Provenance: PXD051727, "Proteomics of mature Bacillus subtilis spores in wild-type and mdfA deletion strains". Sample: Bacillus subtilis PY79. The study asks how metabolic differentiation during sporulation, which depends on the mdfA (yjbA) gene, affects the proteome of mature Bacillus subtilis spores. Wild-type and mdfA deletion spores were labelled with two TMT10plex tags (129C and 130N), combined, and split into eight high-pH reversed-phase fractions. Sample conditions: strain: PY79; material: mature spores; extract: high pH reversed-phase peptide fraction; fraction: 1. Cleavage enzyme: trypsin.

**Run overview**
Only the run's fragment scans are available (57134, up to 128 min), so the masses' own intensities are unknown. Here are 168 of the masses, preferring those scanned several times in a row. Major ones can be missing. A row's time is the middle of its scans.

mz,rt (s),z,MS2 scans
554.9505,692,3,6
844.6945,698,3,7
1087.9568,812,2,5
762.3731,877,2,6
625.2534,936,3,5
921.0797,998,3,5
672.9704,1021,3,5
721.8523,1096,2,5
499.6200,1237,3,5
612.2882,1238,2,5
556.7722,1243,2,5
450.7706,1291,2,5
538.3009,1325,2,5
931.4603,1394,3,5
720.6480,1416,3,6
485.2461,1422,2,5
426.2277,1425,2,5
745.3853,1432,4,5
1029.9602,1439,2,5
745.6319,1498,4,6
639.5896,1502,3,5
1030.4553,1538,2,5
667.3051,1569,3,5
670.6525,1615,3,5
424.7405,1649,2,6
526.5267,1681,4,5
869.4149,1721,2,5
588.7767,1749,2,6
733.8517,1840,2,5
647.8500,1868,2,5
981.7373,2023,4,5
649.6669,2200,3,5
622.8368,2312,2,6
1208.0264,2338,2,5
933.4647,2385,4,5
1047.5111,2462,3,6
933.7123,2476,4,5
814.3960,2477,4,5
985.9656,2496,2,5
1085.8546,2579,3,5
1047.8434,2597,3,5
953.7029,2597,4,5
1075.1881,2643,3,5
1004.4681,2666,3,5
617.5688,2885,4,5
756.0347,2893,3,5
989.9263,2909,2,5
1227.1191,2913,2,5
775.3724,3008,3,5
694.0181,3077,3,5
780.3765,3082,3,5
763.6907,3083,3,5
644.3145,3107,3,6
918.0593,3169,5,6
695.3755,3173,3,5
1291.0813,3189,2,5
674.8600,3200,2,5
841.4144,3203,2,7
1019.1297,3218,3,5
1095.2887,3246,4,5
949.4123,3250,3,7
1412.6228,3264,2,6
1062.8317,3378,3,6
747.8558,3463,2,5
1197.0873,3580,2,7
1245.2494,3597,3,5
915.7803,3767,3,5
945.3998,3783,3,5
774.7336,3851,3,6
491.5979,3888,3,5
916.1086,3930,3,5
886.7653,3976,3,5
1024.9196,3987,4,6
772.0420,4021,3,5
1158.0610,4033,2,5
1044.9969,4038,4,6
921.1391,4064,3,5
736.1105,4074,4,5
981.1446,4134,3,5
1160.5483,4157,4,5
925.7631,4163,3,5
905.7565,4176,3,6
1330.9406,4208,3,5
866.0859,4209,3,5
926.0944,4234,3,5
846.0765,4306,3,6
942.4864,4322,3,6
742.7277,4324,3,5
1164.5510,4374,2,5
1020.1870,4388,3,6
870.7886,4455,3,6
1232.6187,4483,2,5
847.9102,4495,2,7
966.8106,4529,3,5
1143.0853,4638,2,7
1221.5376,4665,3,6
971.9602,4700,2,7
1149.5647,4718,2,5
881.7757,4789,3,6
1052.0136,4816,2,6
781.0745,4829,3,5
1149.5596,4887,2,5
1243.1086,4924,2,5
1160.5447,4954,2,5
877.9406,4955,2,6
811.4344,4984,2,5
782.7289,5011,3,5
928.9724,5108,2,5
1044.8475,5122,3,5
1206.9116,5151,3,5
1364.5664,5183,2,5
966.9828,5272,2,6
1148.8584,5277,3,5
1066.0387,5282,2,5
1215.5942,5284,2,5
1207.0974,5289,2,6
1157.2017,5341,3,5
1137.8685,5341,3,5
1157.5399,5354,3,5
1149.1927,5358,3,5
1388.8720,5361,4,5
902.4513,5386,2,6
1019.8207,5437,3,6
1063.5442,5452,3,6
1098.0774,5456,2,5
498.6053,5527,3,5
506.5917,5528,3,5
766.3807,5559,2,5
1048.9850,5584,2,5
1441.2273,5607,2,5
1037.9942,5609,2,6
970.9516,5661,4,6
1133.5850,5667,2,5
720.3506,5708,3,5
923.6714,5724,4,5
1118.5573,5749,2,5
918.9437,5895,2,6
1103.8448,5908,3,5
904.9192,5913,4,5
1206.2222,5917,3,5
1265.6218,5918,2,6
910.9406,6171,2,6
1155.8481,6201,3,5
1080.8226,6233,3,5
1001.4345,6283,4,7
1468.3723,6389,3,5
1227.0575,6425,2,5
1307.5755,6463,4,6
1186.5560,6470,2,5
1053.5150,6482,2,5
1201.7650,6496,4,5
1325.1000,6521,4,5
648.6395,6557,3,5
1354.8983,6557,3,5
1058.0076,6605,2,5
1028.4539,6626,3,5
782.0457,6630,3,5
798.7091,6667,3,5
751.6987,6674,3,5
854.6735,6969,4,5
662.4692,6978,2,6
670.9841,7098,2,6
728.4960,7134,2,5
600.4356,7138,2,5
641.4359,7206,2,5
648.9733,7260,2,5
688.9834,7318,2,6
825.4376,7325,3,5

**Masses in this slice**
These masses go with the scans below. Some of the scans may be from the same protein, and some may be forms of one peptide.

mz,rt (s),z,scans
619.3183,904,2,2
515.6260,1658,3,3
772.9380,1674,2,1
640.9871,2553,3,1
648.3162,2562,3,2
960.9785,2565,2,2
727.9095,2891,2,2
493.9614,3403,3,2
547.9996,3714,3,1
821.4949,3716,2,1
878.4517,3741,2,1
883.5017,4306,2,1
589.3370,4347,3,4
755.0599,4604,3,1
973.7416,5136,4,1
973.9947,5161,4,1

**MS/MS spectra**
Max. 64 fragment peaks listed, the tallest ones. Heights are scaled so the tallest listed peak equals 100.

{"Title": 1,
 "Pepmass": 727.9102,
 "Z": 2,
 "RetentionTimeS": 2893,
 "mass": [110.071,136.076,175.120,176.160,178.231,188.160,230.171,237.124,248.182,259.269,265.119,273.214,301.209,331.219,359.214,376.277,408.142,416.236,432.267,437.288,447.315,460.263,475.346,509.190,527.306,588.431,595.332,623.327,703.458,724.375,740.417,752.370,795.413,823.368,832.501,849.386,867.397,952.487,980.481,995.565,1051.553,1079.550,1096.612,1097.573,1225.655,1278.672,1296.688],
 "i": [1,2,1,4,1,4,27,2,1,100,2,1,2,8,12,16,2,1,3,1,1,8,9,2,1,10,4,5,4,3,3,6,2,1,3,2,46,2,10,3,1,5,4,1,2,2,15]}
Suggested sequence: (tmt)-ETYEDIVK(tmt) [99%]
Source protein: Diaminopimelate decarboxylase (lysA, P23630)
Marked peaks:
867.397,b5
230.171,intact tag
376.277,y1
359.214,b1
588.431,y3
980.481,b6
475.346,y2
460.263,b2
331.219,a1
752.370,b4
1079.550,b7
623.327,b3
703.458,y4
595.332,a3
1096.612,y7
432.267,a2
832.501,y5
995.565,y6
724.375,a4
849.386,b5-H2O
509.190,internal TYED
952.487,a6
136.076,imm. Y
237.124,internal TY-CO
408.142,internal YED
265.119,internal TY
1051.553,a7

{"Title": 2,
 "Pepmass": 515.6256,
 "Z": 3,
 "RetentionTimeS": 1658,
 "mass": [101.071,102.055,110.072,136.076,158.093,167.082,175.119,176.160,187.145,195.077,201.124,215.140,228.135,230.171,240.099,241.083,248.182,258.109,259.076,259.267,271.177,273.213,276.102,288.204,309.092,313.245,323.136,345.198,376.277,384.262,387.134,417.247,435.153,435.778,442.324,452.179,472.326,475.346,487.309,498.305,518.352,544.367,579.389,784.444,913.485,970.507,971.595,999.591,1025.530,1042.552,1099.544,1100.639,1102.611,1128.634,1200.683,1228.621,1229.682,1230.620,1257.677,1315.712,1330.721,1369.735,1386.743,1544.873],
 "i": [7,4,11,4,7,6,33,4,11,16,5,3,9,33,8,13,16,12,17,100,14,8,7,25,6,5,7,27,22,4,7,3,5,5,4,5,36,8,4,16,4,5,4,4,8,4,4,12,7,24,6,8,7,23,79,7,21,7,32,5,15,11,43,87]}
Suggested sequence: (tmt)-DPAK(tmt)EEELR [99%]
Source protein: Methionine--tRNA ligase (metG, P37465)
Marked peaks:
1544.873,precursor
1200.683,y8
230.171,intact tag
175.119,y1
1257.677,b7
345.198,b1
288.204,y2
1128.634,b6
1229.682,a7
271.177,y2-NH3
999.591,b5
913.485,internal PAK(tmt)EEE
1100.639,a6
158.093,y1-NH3
435.778,b4²⁺
971.595,a5
102.055,imm. E
784.444,internal PAK(tmt)EE
417.247,y3

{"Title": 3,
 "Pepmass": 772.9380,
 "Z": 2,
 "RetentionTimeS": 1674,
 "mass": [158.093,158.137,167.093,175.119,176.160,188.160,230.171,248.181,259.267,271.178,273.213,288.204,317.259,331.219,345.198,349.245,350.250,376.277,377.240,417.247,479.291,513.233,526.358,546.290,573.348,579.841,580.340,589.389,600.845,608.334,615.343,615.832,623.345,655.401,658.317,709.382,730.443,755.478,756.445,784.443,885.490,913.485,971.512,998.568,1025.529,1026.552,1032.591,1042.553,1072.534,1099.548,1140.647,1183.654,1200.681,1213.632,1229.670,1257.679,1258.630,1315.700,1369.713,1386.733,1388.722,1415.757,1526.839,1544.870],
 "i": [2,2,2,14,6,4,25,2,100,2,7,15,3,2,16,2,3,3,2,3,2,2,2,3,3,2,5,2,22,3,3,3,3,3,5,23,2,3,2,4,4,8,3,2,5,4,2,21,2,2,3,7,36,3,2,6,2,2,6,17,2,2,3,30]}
Same neutral mass as scan 2, in a different charge state and at about the same time. The peaks in common include that scan's b1, b7, y1, y2, y3 and y8.
Suggested sequence: (tmt)-DPAK(tmt)EEELR [99%]
Source protein: Methionine--tRNA ligase (metG, P37465)
Marked peaks:
1200.681,y8
1544.870,precursor
230.171,intact tag
600.845,y8²⁺
345.198,b1
288.204,y2
175.119,y1
913.485,internal PAK(tmt)EEE
1183.654,y8-NH3
1257.679,b7
784.443,internal PAK(tmt)EE
546.290,y4
417.247,y3
655.401,internal PAK(tmt)E
526.358,internal PAK(tmt)
158.093,y1-NH3
1032.591,y6
271.178,y2-NH3

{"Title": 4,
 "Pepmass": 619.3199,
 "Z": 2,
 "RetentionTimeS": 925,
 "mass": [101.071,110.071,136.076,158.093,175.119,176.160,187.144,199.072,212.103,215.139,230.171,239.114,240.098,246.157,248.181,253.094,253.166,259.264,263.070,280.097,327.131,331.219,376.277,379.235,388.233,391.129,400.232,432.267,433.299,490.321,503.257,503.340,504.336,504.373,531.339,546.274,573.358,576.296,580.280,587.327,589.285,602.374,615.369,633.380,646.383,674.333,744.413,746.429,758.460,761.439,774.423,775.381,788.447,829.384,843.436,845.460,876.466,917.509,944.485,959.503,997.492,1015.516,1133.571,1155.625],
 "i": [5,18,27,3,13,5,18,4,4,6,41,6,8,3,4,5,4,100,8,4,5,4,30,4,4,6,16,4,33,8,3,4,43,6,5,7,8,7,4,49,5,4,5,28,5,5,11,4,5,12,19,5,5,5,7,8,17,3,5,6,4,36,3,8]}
Suggested sequence: (tmt)-TTVAGDAM(ox)AR [90%]
Source protein: Methionine--tRNA ligase (metG, P37465)
Marked peaks:
587.327,precursor-CH4SO²⁺
230.171,intact tag
774.423,b6
400.232,y4-CH4SO
175.119,y1
845.460,b7
843.436,y9-CH4SO
531.339,b3
746.429,a6
331.219,b1
602.374,b4
503.340,a3
432.267,b2
158.093,y1-NH3
246.157,y2

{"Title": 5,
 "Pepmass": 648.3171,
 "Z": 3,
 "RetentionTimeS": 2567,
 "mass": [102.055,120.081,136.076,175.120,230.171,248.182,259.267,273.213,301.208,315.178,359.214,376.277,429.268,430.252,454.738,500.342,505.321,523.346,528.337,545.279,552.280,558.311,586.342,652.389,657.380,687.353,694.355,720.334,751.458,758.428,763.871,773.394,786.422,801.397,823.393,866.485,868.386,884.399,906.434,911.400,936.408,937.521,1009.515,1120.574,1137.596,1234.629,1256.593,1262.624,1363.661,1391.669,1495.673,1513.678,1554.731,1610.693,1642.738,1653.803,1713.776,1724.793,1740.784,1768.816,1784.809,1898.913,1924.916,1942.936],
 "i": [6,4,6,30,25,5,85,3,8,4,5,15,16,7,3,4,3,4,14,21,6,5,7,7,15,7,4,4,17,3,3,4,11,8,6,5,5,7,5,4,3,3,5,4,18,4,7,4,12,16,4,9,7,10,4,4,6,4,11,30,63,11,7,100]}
Suggested sequence: no reliable match

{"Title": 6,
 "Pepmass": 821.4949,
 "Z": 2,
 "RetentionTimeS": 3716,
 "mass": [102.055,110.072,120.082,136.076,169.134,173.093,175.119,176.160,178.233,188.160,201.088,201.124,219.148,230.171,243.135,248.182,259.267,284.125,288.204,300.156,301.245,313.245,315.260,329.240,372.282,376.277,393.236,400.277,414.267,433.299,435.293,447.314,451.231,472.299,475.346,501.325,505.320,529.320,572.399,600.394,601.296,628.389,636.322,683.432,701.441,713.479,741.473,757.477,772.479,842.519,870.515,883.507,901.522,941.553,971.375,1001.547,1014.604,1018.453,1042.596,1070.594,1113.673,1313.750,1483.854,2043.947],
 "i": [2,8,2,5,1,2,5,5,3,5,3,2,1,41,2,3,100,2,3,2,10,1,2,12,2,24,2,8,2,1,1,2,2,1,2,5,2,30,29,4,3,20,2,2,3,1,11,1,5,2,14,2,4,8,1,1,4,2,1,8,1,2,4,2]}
Suggested sequence: (tmt)-VAEVIEAEPVK(tmt) [99%]
Source protein: Methionine--tRNA ligase (metG, P37465)
Marked peaks:
230.171,intact tag
529.320,b3
572.399,y3
376.277,y1
628.389,b4
870.515,b6
329.240,b1
741.473,b5
301.245,a1
941.553,b7
1070.594,b8
400.277,b2
501.325,a3
772.479,y5
901.522,y6
1014.604,y7
600.394,a4
701.441,y4
201.088,internal AE
475.346,y2
300.156,internal AEV
683.432,y4-H2O
1313.750,y10
883.507,y6-H2O
102.055,imm. E
842.519,a6
173.093,internal AE-CO
243.135,internal IE
372.282,a2
1042.596,a8
713.479,a5
1113.673,y8

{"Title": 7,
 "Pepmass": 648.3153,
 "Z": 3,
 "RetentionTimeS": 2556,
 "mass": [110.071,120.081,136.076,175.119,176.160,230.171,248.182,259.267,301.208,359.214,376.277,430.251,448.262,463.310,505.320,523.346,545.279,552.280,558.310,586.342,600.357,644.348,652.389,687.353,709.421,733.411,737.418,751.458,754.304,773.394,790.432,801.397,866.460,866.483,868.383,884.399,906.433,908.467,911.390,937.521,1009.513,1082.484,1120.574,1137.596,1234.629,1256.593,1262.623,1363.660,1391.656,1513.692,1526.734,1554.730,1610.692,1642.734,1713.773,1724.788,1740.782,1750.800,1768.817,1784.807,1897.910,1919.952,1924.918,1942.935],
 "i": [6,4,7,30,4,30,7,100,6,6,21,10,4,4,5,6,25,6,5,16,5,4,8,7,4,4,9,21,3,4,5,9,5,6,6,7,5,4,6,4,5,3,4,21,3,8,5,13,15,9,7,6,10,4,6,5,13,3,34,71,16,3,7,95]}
Suggested sequence: not identified

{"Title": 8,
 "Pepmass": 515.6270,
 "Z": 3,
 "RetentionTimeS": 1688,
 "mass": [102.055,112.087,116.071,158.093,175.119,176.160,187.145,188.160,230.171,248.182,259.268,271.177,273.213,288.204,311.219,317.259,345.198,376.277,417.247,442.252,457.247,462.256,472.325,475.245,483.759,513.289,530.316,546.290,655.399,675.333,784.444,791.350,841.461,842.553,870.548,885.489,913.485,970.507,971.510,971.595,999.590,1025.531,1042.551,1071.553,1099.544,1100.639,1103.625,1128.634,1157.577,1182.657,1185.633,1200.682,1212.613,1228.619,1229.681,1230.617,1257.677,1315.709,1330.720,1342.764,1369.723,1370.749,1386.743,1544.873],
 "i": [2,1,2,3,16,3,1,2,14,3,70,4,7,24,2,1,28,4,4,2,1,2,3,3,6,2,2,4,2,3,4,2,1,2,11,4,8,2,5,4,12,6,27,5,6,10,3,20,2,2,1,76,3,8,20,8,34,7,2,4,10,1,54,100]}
The same neutral mass as scan 3, at another charge and at about the same time. The peaks in common include scan 3's b1, b7, y1, y2, y3, y4 and y8.
Suggested sequence: (tmt)-DPAK(tmt)EEELR [99%]
Source protein: Methionine--tRNA ligase (metG, P37465)
Marked peaks:
1544.873,precursor
1200.682,y8
1257.677,b7
345.198,b1
288.204,y2
1128.634,b6
1229.681,a7
175.119,y1
230.171,intact tag
999.590,b5
870.548,b4
1100.639,a6
913.485,internal PAK(tmt)EEE
1342.764,a8
271.177,y2-NH3
546.290,y4
971.595,a5
417.247,y3
784.444,internal PAK(tmt)EE
158.093,y1-NH3
1103.625,y7
675.333,y5
513.289,b3
442.252,b2
842.553,a4
102.055,imm. E
655.399,internal PAK(tmt)E
112.087,imm. R-NH3
1370.749,b8

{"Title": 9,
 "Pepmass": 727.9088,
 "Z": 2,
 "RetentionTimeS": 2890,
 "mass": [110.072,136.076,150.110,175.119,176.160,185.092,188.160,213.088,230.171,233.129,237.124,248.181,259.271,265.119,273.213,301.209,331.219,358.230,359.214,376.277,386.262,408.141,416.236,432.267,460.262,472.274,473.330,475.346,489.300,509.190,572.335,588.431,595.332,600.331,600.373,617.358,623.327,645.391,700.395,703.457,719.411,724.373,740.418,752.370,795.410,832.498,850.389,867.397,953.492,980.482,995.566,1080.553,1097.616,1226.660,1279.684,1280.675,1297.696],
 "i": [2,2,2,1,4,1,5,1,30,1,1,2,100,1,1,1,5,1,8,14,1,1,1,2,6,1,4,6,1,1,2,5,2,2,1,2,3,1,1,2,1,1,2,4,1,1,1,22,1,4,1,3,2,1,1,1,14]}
Same precursor as scan 1 and at about the same time. Shared peaks include scan 1's b5, b6, y1, y2, y3, y4, y5 and y6.
Suggested sequence: (tmt)-ETYEDIVK(tmt) [99%]
Source protein: Diaminopimelate decarboxylase (lysA, P23630)
Marked peaks:
230.171,intact tag
867.397,b5
376.277,y1
359.214,b1
475.346,y2
460.262,b2
588.431,y3
331.219,a1
980.482,b6
752.370,b4
623.327,b3
432.267,a2
595.332,a3
136.076,imm. Y
703.457,y4
724.373,a4
832.498,y5
408.141,internal YED
509.190,internal TYED
995.566,y6

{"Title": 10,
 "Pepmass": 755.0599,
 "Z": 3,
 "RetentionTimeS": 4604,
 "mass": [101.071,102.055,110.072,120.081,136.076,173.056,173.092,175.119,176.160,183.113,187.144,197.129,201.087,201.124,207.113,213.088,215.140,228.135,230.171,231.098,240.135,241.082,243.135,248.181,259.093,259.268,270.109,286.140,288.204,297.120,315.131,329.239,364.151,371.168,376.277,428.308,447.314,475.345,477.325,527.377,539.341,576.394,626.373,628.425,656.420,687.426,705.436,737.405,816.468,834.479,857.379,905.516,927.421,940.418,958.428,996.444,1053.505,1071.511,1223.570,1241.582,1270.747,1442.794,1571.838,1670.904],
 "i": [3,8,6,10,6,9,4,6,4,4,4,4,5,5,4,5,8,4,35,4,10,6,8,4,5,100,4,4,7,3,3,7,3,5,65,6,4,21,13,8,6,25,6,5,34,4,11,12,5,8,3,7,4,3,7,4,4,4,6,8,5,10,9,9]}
Suggested sequence: GAVTEFDHTLTSVAEETVK(tmt) [99%]
Source protein: Methionine--tRNA ligase (metG, P37465)
Marked peaks:
376.277,y1
230.171,intact tag
576.394,y3
475.345,y2
705.436,y4
120.081,imm. F
1241.582,b12-H2O
102.055,imm. E
834.479,y5
958.428,b9
905.516,y6
110.072,imm. H
816.468,y5-H2O
1053.505,b10-H2O
687.426,y4-H2O
1071.511,b10
228.135,b3
857.379,b8
101.071,a2
940.418,b9-H2O

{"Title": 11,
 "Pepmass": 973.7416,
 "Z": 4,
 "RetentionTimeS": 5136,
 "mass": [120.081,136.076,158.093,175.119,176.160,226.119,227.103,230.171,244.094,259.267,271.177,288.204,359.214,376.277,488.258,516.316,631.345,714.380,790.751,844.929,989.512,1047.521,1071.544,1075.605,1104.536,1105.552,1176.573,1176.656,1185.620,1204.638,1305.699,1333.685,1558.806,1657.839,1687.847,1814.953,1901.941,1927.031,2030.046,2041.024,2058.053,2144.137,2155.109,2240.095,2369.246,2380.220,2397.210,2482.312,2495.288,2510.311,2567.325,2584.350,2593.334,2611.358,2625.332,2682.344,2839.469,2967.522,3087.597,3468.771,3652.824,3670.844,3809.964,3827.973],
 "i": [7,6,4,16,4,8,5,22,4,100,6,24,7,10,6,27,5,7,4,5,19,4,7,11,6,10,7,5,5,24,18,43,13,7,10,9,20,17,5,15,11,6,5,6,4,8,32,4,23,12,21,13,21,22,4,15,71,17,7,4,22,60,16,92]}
Suggested sequence: (tmt)-EETK(tmt)EEEPQEVDRLPEITIDQFM(ox)DVELR [99%]
Source protein: Methionine--tRNA ligase (metG, P37465)
Marked peaks:
2839.469,b20
1333.685,b7
2397.210,b16
516.316,y4
288.204,y2
2495.288,y21-CH4SO
230.171,intact tag
2611.358,b18
2593.334,b18-H2O
1901.941,b12
989.512,y8-CH4SO
1305.699,a7
1927.031,y16-CH4SO
2967.522,b21
175.119,y1
2041.024,b13-NH3
1558.806,b9
2510.311,b17
2058.053,b13
1075.605,b5
1687.847,b10
226.119,internal PQ
2380.220,b16-NH3
1657.839,y14-CH4SO
120.081,imm. F
359.214,b1
714.380,y6-CH4SO
488.258,b2
1104.536,y9-CH4SO
271.177,y2-NH3
227.103,internal EP
631.345,y5
2030.046,a13
2482.312,a17
244.094,internal DQ
158.093,y1-NH3

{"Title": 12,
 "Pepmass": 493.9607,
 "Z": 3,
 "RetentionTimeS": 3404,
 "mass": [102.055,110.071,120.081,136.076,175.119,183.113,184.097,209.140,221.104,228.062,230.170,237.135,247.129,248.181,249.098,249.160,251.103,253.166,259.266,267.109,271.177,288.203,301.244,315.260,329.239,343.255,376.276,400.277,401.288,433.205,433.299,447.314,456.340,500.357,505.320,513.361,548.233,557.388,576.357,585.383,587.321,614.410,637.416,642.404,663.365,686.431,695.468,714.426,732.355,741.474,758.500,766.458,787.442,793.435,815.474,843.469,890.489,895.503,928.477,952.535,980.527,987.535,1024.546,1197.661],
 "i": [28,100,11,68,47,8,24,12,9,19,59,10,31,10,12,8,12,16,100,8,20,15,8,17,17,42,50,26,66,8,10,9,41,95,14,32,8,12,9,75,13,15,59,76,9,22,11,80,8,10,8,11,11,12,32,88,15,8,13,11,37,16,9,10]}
Suggested sequence: (tmt)-ILEEEHVIIR [99%]
Source protein: Uncharacterized HTH-type transcriptional regulator YmfC (ymfC, O31761)
Marked peaks:
110.071,imm. H
500.357,y4
843.469,b5
714.426,b4
585.383,b3
401.288,y3
637.416,y5
230.170,intact tag
175.119,y1
343.255,b1
456.340,b2
980.527,b6
815.474,a5
102.055,imm. E
686.431,a4
271.177,y2-NH3
315.260,a1
288.203,y2
557.388,a3
209.140,internal HV-CO
249.098,internal EH-H2O
952.535,a6
766.458,y6
237.135,internal HV
1024.546,y8
267.109,internal EH
895.503,y7

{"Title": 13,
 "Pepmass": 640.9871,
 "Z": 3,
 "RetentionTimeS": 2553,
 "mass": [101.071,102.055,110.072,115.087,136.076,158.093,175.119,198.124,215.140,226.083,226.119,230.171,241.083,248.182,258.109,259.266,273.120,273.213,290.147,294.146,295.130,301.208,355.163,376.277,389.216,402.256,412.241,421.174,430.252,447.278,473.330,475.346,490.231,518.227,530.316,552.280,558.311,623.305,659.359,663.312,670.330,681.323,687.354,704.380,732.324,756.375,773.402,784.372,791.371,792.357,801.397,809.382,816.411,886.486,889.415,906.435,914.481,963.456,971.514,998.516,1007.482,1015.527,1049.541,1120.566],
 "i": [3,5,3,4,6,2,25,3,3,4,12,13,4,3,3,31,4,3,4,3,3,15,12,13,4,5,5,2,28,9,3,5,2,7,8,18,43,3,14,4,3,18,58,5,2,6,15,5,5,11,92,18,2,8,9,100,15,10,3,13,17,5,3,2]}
Suggested sequence: (tmt)-AEQENITPQEYVDR [99%]
Source protein: Methionine--tRNA ligase (metG, P37465)
Marked peaks:
906.435,y7
801.397,b5
687.354,b4
558.311,b3
430.252,b2
175.119,y1
681.323,y5
809.382,y6
552.280,y4
1007.482,y8
914.481,b6
773.402,a5
301.208,b1
659.359,a4
230.171,intact tag
226.119,internal PQ
355.163,internal PQE
792.357,y6-NH3
889.415,y7-NH3
886.486,a6
530.316,a3
518.227,internal PQEY
136.076,imm. Y
1015.527,b7
784.372,b5-NH3
402.256,a2
102.055,imm. E
412.241,b2-H2O
791.371,y6-H2O
389.216,y3
273.120,y2-NH3
290.147,y2
663.312,y5-H2O
670.330,b4-NH3
198.124,internal PQ-CO
258.109,internal EQ
273.213,a1
215.140,internal IT
101.071,imm. Q
732.324,internal PQEYVD
158.093,y1-NH3
421.174,internal QEY
1120.566,y9

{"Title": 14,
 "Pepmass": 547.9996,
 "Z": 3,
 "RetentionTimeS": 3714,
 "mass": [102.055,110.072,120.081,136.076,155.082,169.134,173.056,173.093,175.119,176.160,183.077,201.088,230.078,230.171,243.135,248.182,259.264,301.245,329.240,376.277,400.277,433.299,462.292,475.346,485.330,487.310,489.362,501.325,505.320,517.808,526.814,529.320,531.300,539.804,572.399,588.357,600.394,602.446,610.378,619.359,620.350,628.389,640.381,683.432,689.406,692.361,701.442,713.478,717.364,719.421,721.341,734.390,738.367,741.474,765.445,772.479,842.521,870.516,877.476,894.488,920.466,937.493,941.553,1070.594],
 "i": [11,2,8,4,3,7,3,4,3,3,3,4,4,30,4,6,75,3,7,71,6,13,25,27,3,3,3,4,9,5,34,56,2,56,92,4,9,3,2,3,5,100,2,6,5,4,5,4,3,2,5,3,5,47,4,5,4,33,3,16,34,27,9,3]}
The same neutral mass as scan 6, at another charge and at about the same time. Shared peaks include that scan's b6, b7, b8, y1, y2, y3, y4 and y5.
Suggested sequence: (tmt)-VAEVIEAEPVK(tmt) [99%]
Source protein: Methionine--tRNA ligase (metG, P37465)
Marked peaks:
628.389,b4
572.399,y3
376.277,y1
529.320,b3
741.474,b5
870.516,b6
230.171,intact tag
475.346,y2
102.055,imm. E
600.394,a4
941.553,b7
329.240,b1
400.277,b2
683.432,y4-H2O
772.479,y5
701.442,y4
842.521,a6
243.135,internal IE
201.088,internal AE
713.478,a5
501.325,a3
173.093,internal AE-CO
1070.594,b8
301.245,a1
183.077,internal AE-H2O
610.378,b4-H2O

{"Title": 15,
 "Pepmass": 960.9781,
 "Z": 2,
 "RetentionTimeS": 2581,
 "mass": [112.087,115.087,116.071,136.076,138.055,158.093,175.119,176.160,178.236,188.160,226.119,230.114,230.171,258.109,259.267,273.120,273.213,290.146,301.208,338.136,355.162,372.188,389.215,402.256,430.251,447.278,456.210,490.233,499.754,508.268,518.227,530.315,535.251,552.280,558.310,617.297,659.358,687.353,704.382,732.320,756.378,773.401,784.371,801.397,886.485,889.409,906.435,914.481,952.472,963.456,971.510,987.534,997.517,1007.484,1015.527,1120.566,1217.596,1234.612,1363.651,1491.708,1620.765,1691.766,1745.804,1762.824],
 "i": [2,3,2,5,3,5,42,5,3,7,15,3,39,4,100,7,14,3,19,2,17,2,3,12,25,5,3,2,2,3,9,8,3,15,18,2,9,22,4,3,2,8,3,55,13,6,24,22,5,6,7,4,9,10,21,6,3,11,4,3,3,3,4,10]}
The same neutral mass as scan 13, at another charge and at about the same time. The peaks in common include scan 13's b7, y1, y2, y3, y4, y7, y8 and y9.
Suggested sequence: (tmt)-AEQENITPQEYVDR [99%]
Source protein: Methionine--tRNA ligase (metG, P37465)
Marked peaks:
801.397,b5
175.119,y1
230.171,intact tag
430.251,b2
906.435,y7
687.353,b4
914.481,b6
1015.527,b7
301.208,b1
558.310,b3
355.162,internal PQE
226.119,internal PQ
552.280,y4
273.213,a1
886.485,a6
402.256,a2
1234.612,y10
1007.484,y8
997.517,b7-H2O
659.358,a4
518.227,internal PQEY
773.401,a5
530.315,a3
273.120,y2-NH3
889.409,y7-NH3
1120.566,y9
952.472,precursor-NH3²⁺
158.093,y1-NH3
136.076,imm. Y
1363.651,y11
987.534,a7
258.109,internal EQ
290.146,y2
389.215,y3
784.371,b5-NH3
535.251,y4-NH3
732.320,internal PQEYVD
1491.708,y12
456.210,internal TPQE
1620.765,y13
230.114,internal EQ-CO
372.188,y3-NH3
112.087,imm. R-NH3
617.297,internal PQEYV

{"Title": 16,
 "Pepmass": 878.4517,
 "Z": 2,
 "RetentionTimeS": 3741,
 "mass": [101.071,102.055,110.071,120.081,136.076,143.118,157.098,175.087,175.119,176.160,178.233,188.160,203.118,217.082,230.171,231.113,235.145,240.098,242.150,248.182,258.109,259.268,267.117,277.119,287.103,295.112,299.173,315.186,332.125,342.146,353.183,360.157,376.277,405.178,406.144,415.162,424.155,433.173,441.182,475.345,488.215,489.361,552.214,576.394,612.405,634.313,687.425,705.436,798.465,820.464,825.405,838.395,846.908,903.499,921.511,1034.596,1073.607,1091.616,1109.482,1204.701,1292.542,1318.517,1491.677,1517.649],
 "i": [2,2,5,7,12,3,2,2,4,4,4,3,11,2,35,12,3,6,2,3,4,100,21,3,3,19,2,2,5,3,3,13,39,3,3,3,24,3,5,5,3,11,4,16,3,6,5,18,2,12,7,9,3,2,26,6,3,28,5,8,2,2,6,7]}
Suggested sequence: M(ox)FEQLGITDESLK(tmt) [99%]
Source protein: Methionine--tRNA ligase (metG, P37465)
Marked peaks:
376.277,y1
230.171,intact tag
1091.616,y8
921.511,y6
424.155,b3
267.117,a2
295.112,b2
705.436,y4
576.394,y3
360.157,b3-CH4SO
820.464,y5
231.113,b2-CH4SO
489.361,y2
1204.701,y9
120.081,imm. F
1034.596,y7
240.098,internal EQ-H2O
687.425,y4-H2O
258.109,internal EQ
552.214,b4
488.215,b4-CH4SO
405.178,internal FEQ
1073.607,y8-H2O
277.119,internal FE
406.144,b3-H2O
242.150,internal QL
217.082,internal TD
903.499,y6-H2O
102.055,imm. E
101.071,imm. Q
299.173,internal QLG

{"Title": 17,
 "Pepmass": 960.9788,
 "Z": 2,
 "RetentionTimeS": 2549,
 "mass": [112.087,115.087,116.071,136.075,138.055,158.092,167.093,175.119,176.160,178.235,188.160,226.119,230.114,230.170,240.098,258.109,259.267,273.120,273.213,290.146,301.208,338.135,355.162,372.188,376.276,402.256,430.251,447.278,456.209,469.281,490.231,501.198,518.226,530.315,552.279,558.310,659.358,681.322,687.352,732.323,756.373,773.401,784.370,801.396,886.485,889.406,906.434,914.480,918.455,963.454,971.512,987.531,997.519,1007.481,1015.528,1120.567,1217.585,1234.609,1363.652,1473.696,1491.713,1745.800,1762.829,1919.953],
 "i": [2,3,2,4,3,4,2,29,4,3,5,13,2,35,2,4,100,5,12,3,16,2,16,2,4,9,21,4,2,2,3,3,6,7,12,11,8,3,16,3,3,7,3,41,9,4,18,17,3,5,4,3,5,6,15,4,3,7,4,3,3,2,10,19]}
Same precursor as scan 15. Shared peaks include that scan's y2, y4, y7, y8, y9, y10, y11 and y12.
Suggested sequence: (tmt)-AEQENITPQEYVDR [99%]
Source protein: Methionine--tRNA ligase (metG, P37465)
Marked peaks:
801.396,b5
230.170,intact tag
175.119,y1
430.251,b2
906.434,y7
914.480,b6
301.208,b1
687.352,b4
355.162,internal PQE
1015.528,b7
226.119,internal PQ
552.279,y4
273.213,a1
558.310,b3
402.256,a2
886.485,a6
659.358,a4
1234.609,y10
773.401,a5
530.315,a3
1007.481,y8
518.226,internal PQEY
997.519,b7-H2O
273.120,y2-NH3
1363.652,y11
1120.567,y9
136.075,imm. Y
889.406,y7-NH3
158.092,y1-NH3
258.109,internal EQ
1217.585,y10-NH3
1491.713,y12
290.146,y2
681.322,y5
987.531,a7
732.323,internal PQEYVD
1473.696,y12-H2O
784.370,b5-NH3
501.198,internal EQEN
456.209,internal TPQE
372.188,y3-NH3
112.087,imm. R-NH3
240.098,internal EQ-H2O
230.114,internal EQ-CO

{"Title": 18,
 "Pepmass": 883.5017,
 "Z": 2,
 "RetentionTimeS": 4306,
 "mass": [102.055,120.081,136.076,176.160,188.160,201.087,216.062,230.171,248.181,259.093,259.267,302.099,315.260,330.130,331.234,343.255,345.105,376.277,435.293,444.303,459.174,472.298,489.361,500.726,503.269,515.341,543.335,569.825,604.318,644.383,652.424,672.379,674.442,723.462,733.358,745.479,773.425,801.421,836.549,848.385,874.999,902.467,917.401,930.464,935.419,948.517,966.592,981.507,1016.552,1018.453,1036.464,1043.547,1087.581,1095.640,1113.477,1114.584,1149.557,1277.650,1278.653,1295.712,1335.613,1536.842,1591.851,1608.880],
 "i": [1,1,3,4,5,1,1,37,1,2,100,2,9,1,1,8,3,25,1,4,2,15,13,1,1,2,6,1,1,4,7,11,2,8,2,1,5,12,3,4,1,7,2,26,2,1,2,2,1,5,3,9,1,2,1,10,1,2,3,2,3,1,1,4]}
Suggested sequence: (tmt)-LEAEEEIAYIK(tmt) [50%]; else (tmt)-IEAEEEIAYIK(tmt) [50%]
I/L variants: identical fragment masses.
Source protein: Methionine--tRNA ligase (metG, P37465)
Marked peaks under the best match:
230.171,intact tag
930.464,b6
376.277,y1
472.298,b2
489.361,y2
801.421,b5
672.379,b4
1114.584,b8
1043.547,b7
315.260,a1
723.462,y4
343.255,b1
902.467,a6
652.424,y3
543.335,b3
773.425,a5
444.303,a2
644.383,a4
136.076,imm. Y
836.549,y5
1278.653,b9 iso1
1277.650,b9
259.093,internal EE
515.341,a3
459.174,internal EAEE
874.999,precursor-NH3²⁺
102.055,imm. E
201.087,internal EA
330.130,internal EAE
Another precursor seems to contribute: (tmt)-SGETEDSTIADIAVATNAGQIK(tmt) (3+, m/z 883.80): b3 503.269, b4 604.318, y4 674.442, b5 733.358, y5 745.479, b6 848.385, b7 935.419, b8 1036.464, b9 1149.557, b11 1335.613

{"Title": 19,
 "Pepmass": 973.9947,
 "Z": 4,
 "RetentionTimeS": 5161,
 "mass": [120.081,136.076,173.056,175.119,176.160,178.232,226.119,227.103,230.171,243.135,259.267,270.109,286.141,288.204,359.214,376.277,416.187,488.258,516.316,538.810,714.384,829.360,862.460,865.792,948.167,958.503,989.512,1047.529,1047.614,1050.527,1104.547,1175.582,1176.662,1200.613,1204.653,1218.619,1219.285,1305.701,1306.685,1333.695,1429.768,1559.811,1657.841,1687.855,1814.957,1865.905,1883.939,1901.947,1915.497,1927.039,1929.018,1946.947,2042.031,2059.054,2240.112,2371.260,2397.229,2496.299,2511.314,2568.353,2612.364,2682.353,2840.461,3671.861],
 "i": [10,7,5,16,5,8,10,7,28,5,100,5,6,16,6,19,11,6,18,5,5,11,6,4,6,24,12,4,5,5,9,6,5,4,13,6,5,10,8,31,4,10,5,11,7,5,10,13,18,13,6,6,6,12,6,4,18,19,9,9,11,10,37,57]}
Suggested sequence: (tmt)-EETK(tmt)EEEPQEVDRLPEITIDQFM(ox)DVELR picked at isotope +1 [35%]
Source protein: Methionine--tRNA ligase (metG, P37465), if the peptide is right
Marked peaks:
1333.695,b7
230.171,intact tag
2397.229,b16
516.316,y4
288.204,y2
175.119,y1
1901.947,b12
1927.039,y16-CH4SO
1204.653,b6
989.512,y8-CH4SO
1687.855,b10
120.081,imm. F
1883.939,b12-H2O
1305.701,a7
488.258,b2
359.214,b1
714.384,y6-CH4SO
1176.662,a6
1657.841,y14-CH4SO

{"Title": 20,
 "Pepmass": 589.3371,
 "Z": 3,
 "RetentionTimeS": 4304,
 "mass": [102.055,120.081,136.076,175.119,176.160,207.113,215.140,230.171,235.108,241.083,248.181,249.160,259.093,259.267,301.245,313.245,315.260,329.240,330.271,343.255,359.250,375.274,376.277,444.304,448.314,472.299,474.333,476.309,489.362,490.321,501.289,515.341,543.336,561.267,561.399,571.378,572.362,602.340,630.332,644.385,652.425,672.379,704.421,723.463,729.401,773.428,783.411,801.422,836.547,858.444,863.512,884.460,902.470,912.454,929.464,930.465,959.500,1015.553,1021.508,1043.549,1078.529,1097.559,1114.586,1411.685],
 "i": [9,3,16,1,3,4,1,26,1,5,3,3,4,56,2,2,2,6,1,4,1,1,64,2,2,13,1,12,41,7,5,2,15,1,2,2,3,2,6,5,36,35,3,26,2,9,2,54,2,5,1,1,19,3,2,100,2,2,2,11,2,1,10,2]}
Suggested sequence: (tmt)-LEAEEEIAYIK(tmt) [50%]; else (tmt)-IEAEEEIAYIK(tmt) [50%]
I/L variants: identical fragment masses.
Source protein: Methionine--tRNA ligase (metG, P37465)
Marked peaks under the best match:
930.465,b6
376.277,y1
801.422,b5
489.362,y2
652.425,y3
672.379,b4
230.171,intact tag
723.463,y4
902.470,a6
136.076,imm. Y
543.336,b3
472.299,b2
1043.549,b7
1114.586,b8
102.055,imm. E
773.428,a5
644.385,a4
241.083,internal EE-H2O
343.255,b1
259.093,internal EE
207.113,internal AY-CO
912.454,b6-H2O
836.547,y5
315.260,a1
1015.553,a7
783.411,b5-H2O
515.341,a3
444.304,a2
235.108,internal AY
359.250,y1-NH3

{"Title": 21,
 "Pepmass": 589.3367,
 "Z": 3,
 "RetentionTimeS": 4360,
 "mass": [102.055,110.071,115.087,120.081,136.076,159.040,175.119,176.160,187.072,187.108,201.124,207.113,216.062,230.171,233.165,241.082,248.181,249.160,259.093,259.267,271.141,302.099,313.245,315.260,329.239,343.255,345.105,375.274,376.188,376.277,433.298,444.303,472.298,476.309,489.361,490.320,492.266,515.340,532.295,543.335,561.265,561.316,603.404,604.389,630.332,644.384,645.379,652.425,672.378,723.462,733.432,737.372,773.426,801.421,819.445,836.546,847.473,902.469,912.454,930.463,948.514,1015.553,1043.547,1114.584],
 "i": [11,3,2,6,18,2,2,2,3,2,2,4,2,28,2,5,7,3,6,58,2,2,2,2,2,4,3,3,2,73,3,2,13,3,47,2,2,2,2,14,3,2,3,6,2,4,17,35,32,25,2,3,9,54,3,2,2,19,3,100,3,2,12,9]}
Suggested sequence: (tmt)-LEAEEEIAYIK(tmt) [50%]; else (tmt)-IEAEEEIAYIK(tmt) [50%]
I/L variants: identical fragment masses.
Source protein: Methionine--tRNA ligase (metG, P37465)
Marked peaks under the best match:
930.463,b6
376.277,y1
801.421,b5
489.361,y2
652.425,y3
672.378,b4
230.171,intact tag
723.462,y4
902.469,a6
136.076,imm. Y
543.335,b3
472.298,b2
1043.547,b7
102.055,imm. E
1114.584,b8
773.426,a5
259.093,internal EE
241.082,internal EE-H2O
644.384,a4
343.255,b1
912.454,b6-H2O
836.546,y5
1015.553,a7
315.260,a1
515.340,a3
444.303,a2

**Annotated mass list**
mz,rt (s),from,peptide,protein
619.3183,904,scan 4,(tmt)-TTVAGDAM(ox)AR,metG
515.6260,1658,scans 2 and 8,(tmt)-DPAK(tmt)EEELR,metG
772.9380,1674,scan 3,(tmt)-DPAK(tmt)EEELR,metG
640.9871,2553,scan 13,(tmt)-AEQENITPQEYVDR,metG
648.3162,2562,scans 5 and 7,unassigned,-
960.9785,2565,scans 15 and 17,(tmt)-AEQENITPQEYVDR,metG
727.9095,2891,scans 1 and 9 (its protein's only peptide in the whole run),(tmt)-ETYEDIVK(tmt),lysA (rests on one peptide)
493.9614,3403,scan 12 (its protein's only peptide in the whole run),(tmt)-ILEEEHVIIR,ymfC (rests on one peptide)
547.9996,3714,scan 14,(tmt)-VAEVIEAEPVK(tmt),metG
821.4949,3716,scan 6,(tmt)-VAEVIEAEPVK(tmt),metG
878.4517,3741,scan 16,M(ox)FEQLGITDESLK(tmt),metG
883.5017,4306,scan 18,(tmt)-LEAEEEIAYIK(tmt) (I or L uncertain),metG
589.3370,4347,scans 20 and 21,(tmt)-LEAEEEIAYIK(tmt) (I or L uncertain),metG
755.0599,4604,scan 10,GAVTEFDHTLTSVAEETVK(tmt),metG
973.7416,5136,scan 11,(tmt)-EETK(tmt)EEEPQEVDRLPEITIDQFM(ox)DVELR,metG
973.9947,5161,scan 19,(tmt)-EETK(tmt)EEEPQEVDRLPEITIDQFM(ox)DVELR picked at isotope +1 (only a guess),"metG, if the peptide is right"

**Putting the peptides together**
- Scans 2, 3, 4, 6, 8, 10, 11, 13, 14, 15, 16, 17, 18, 20 and 21: 8 peptides of Methionine--tRNA ligase (metG, P37465). These scans cover residues 28-37, 63-76, 391-409, 449-457, 485-497, 523-533 and 544-582 of its 664 residues. Scan 19 may belong here too.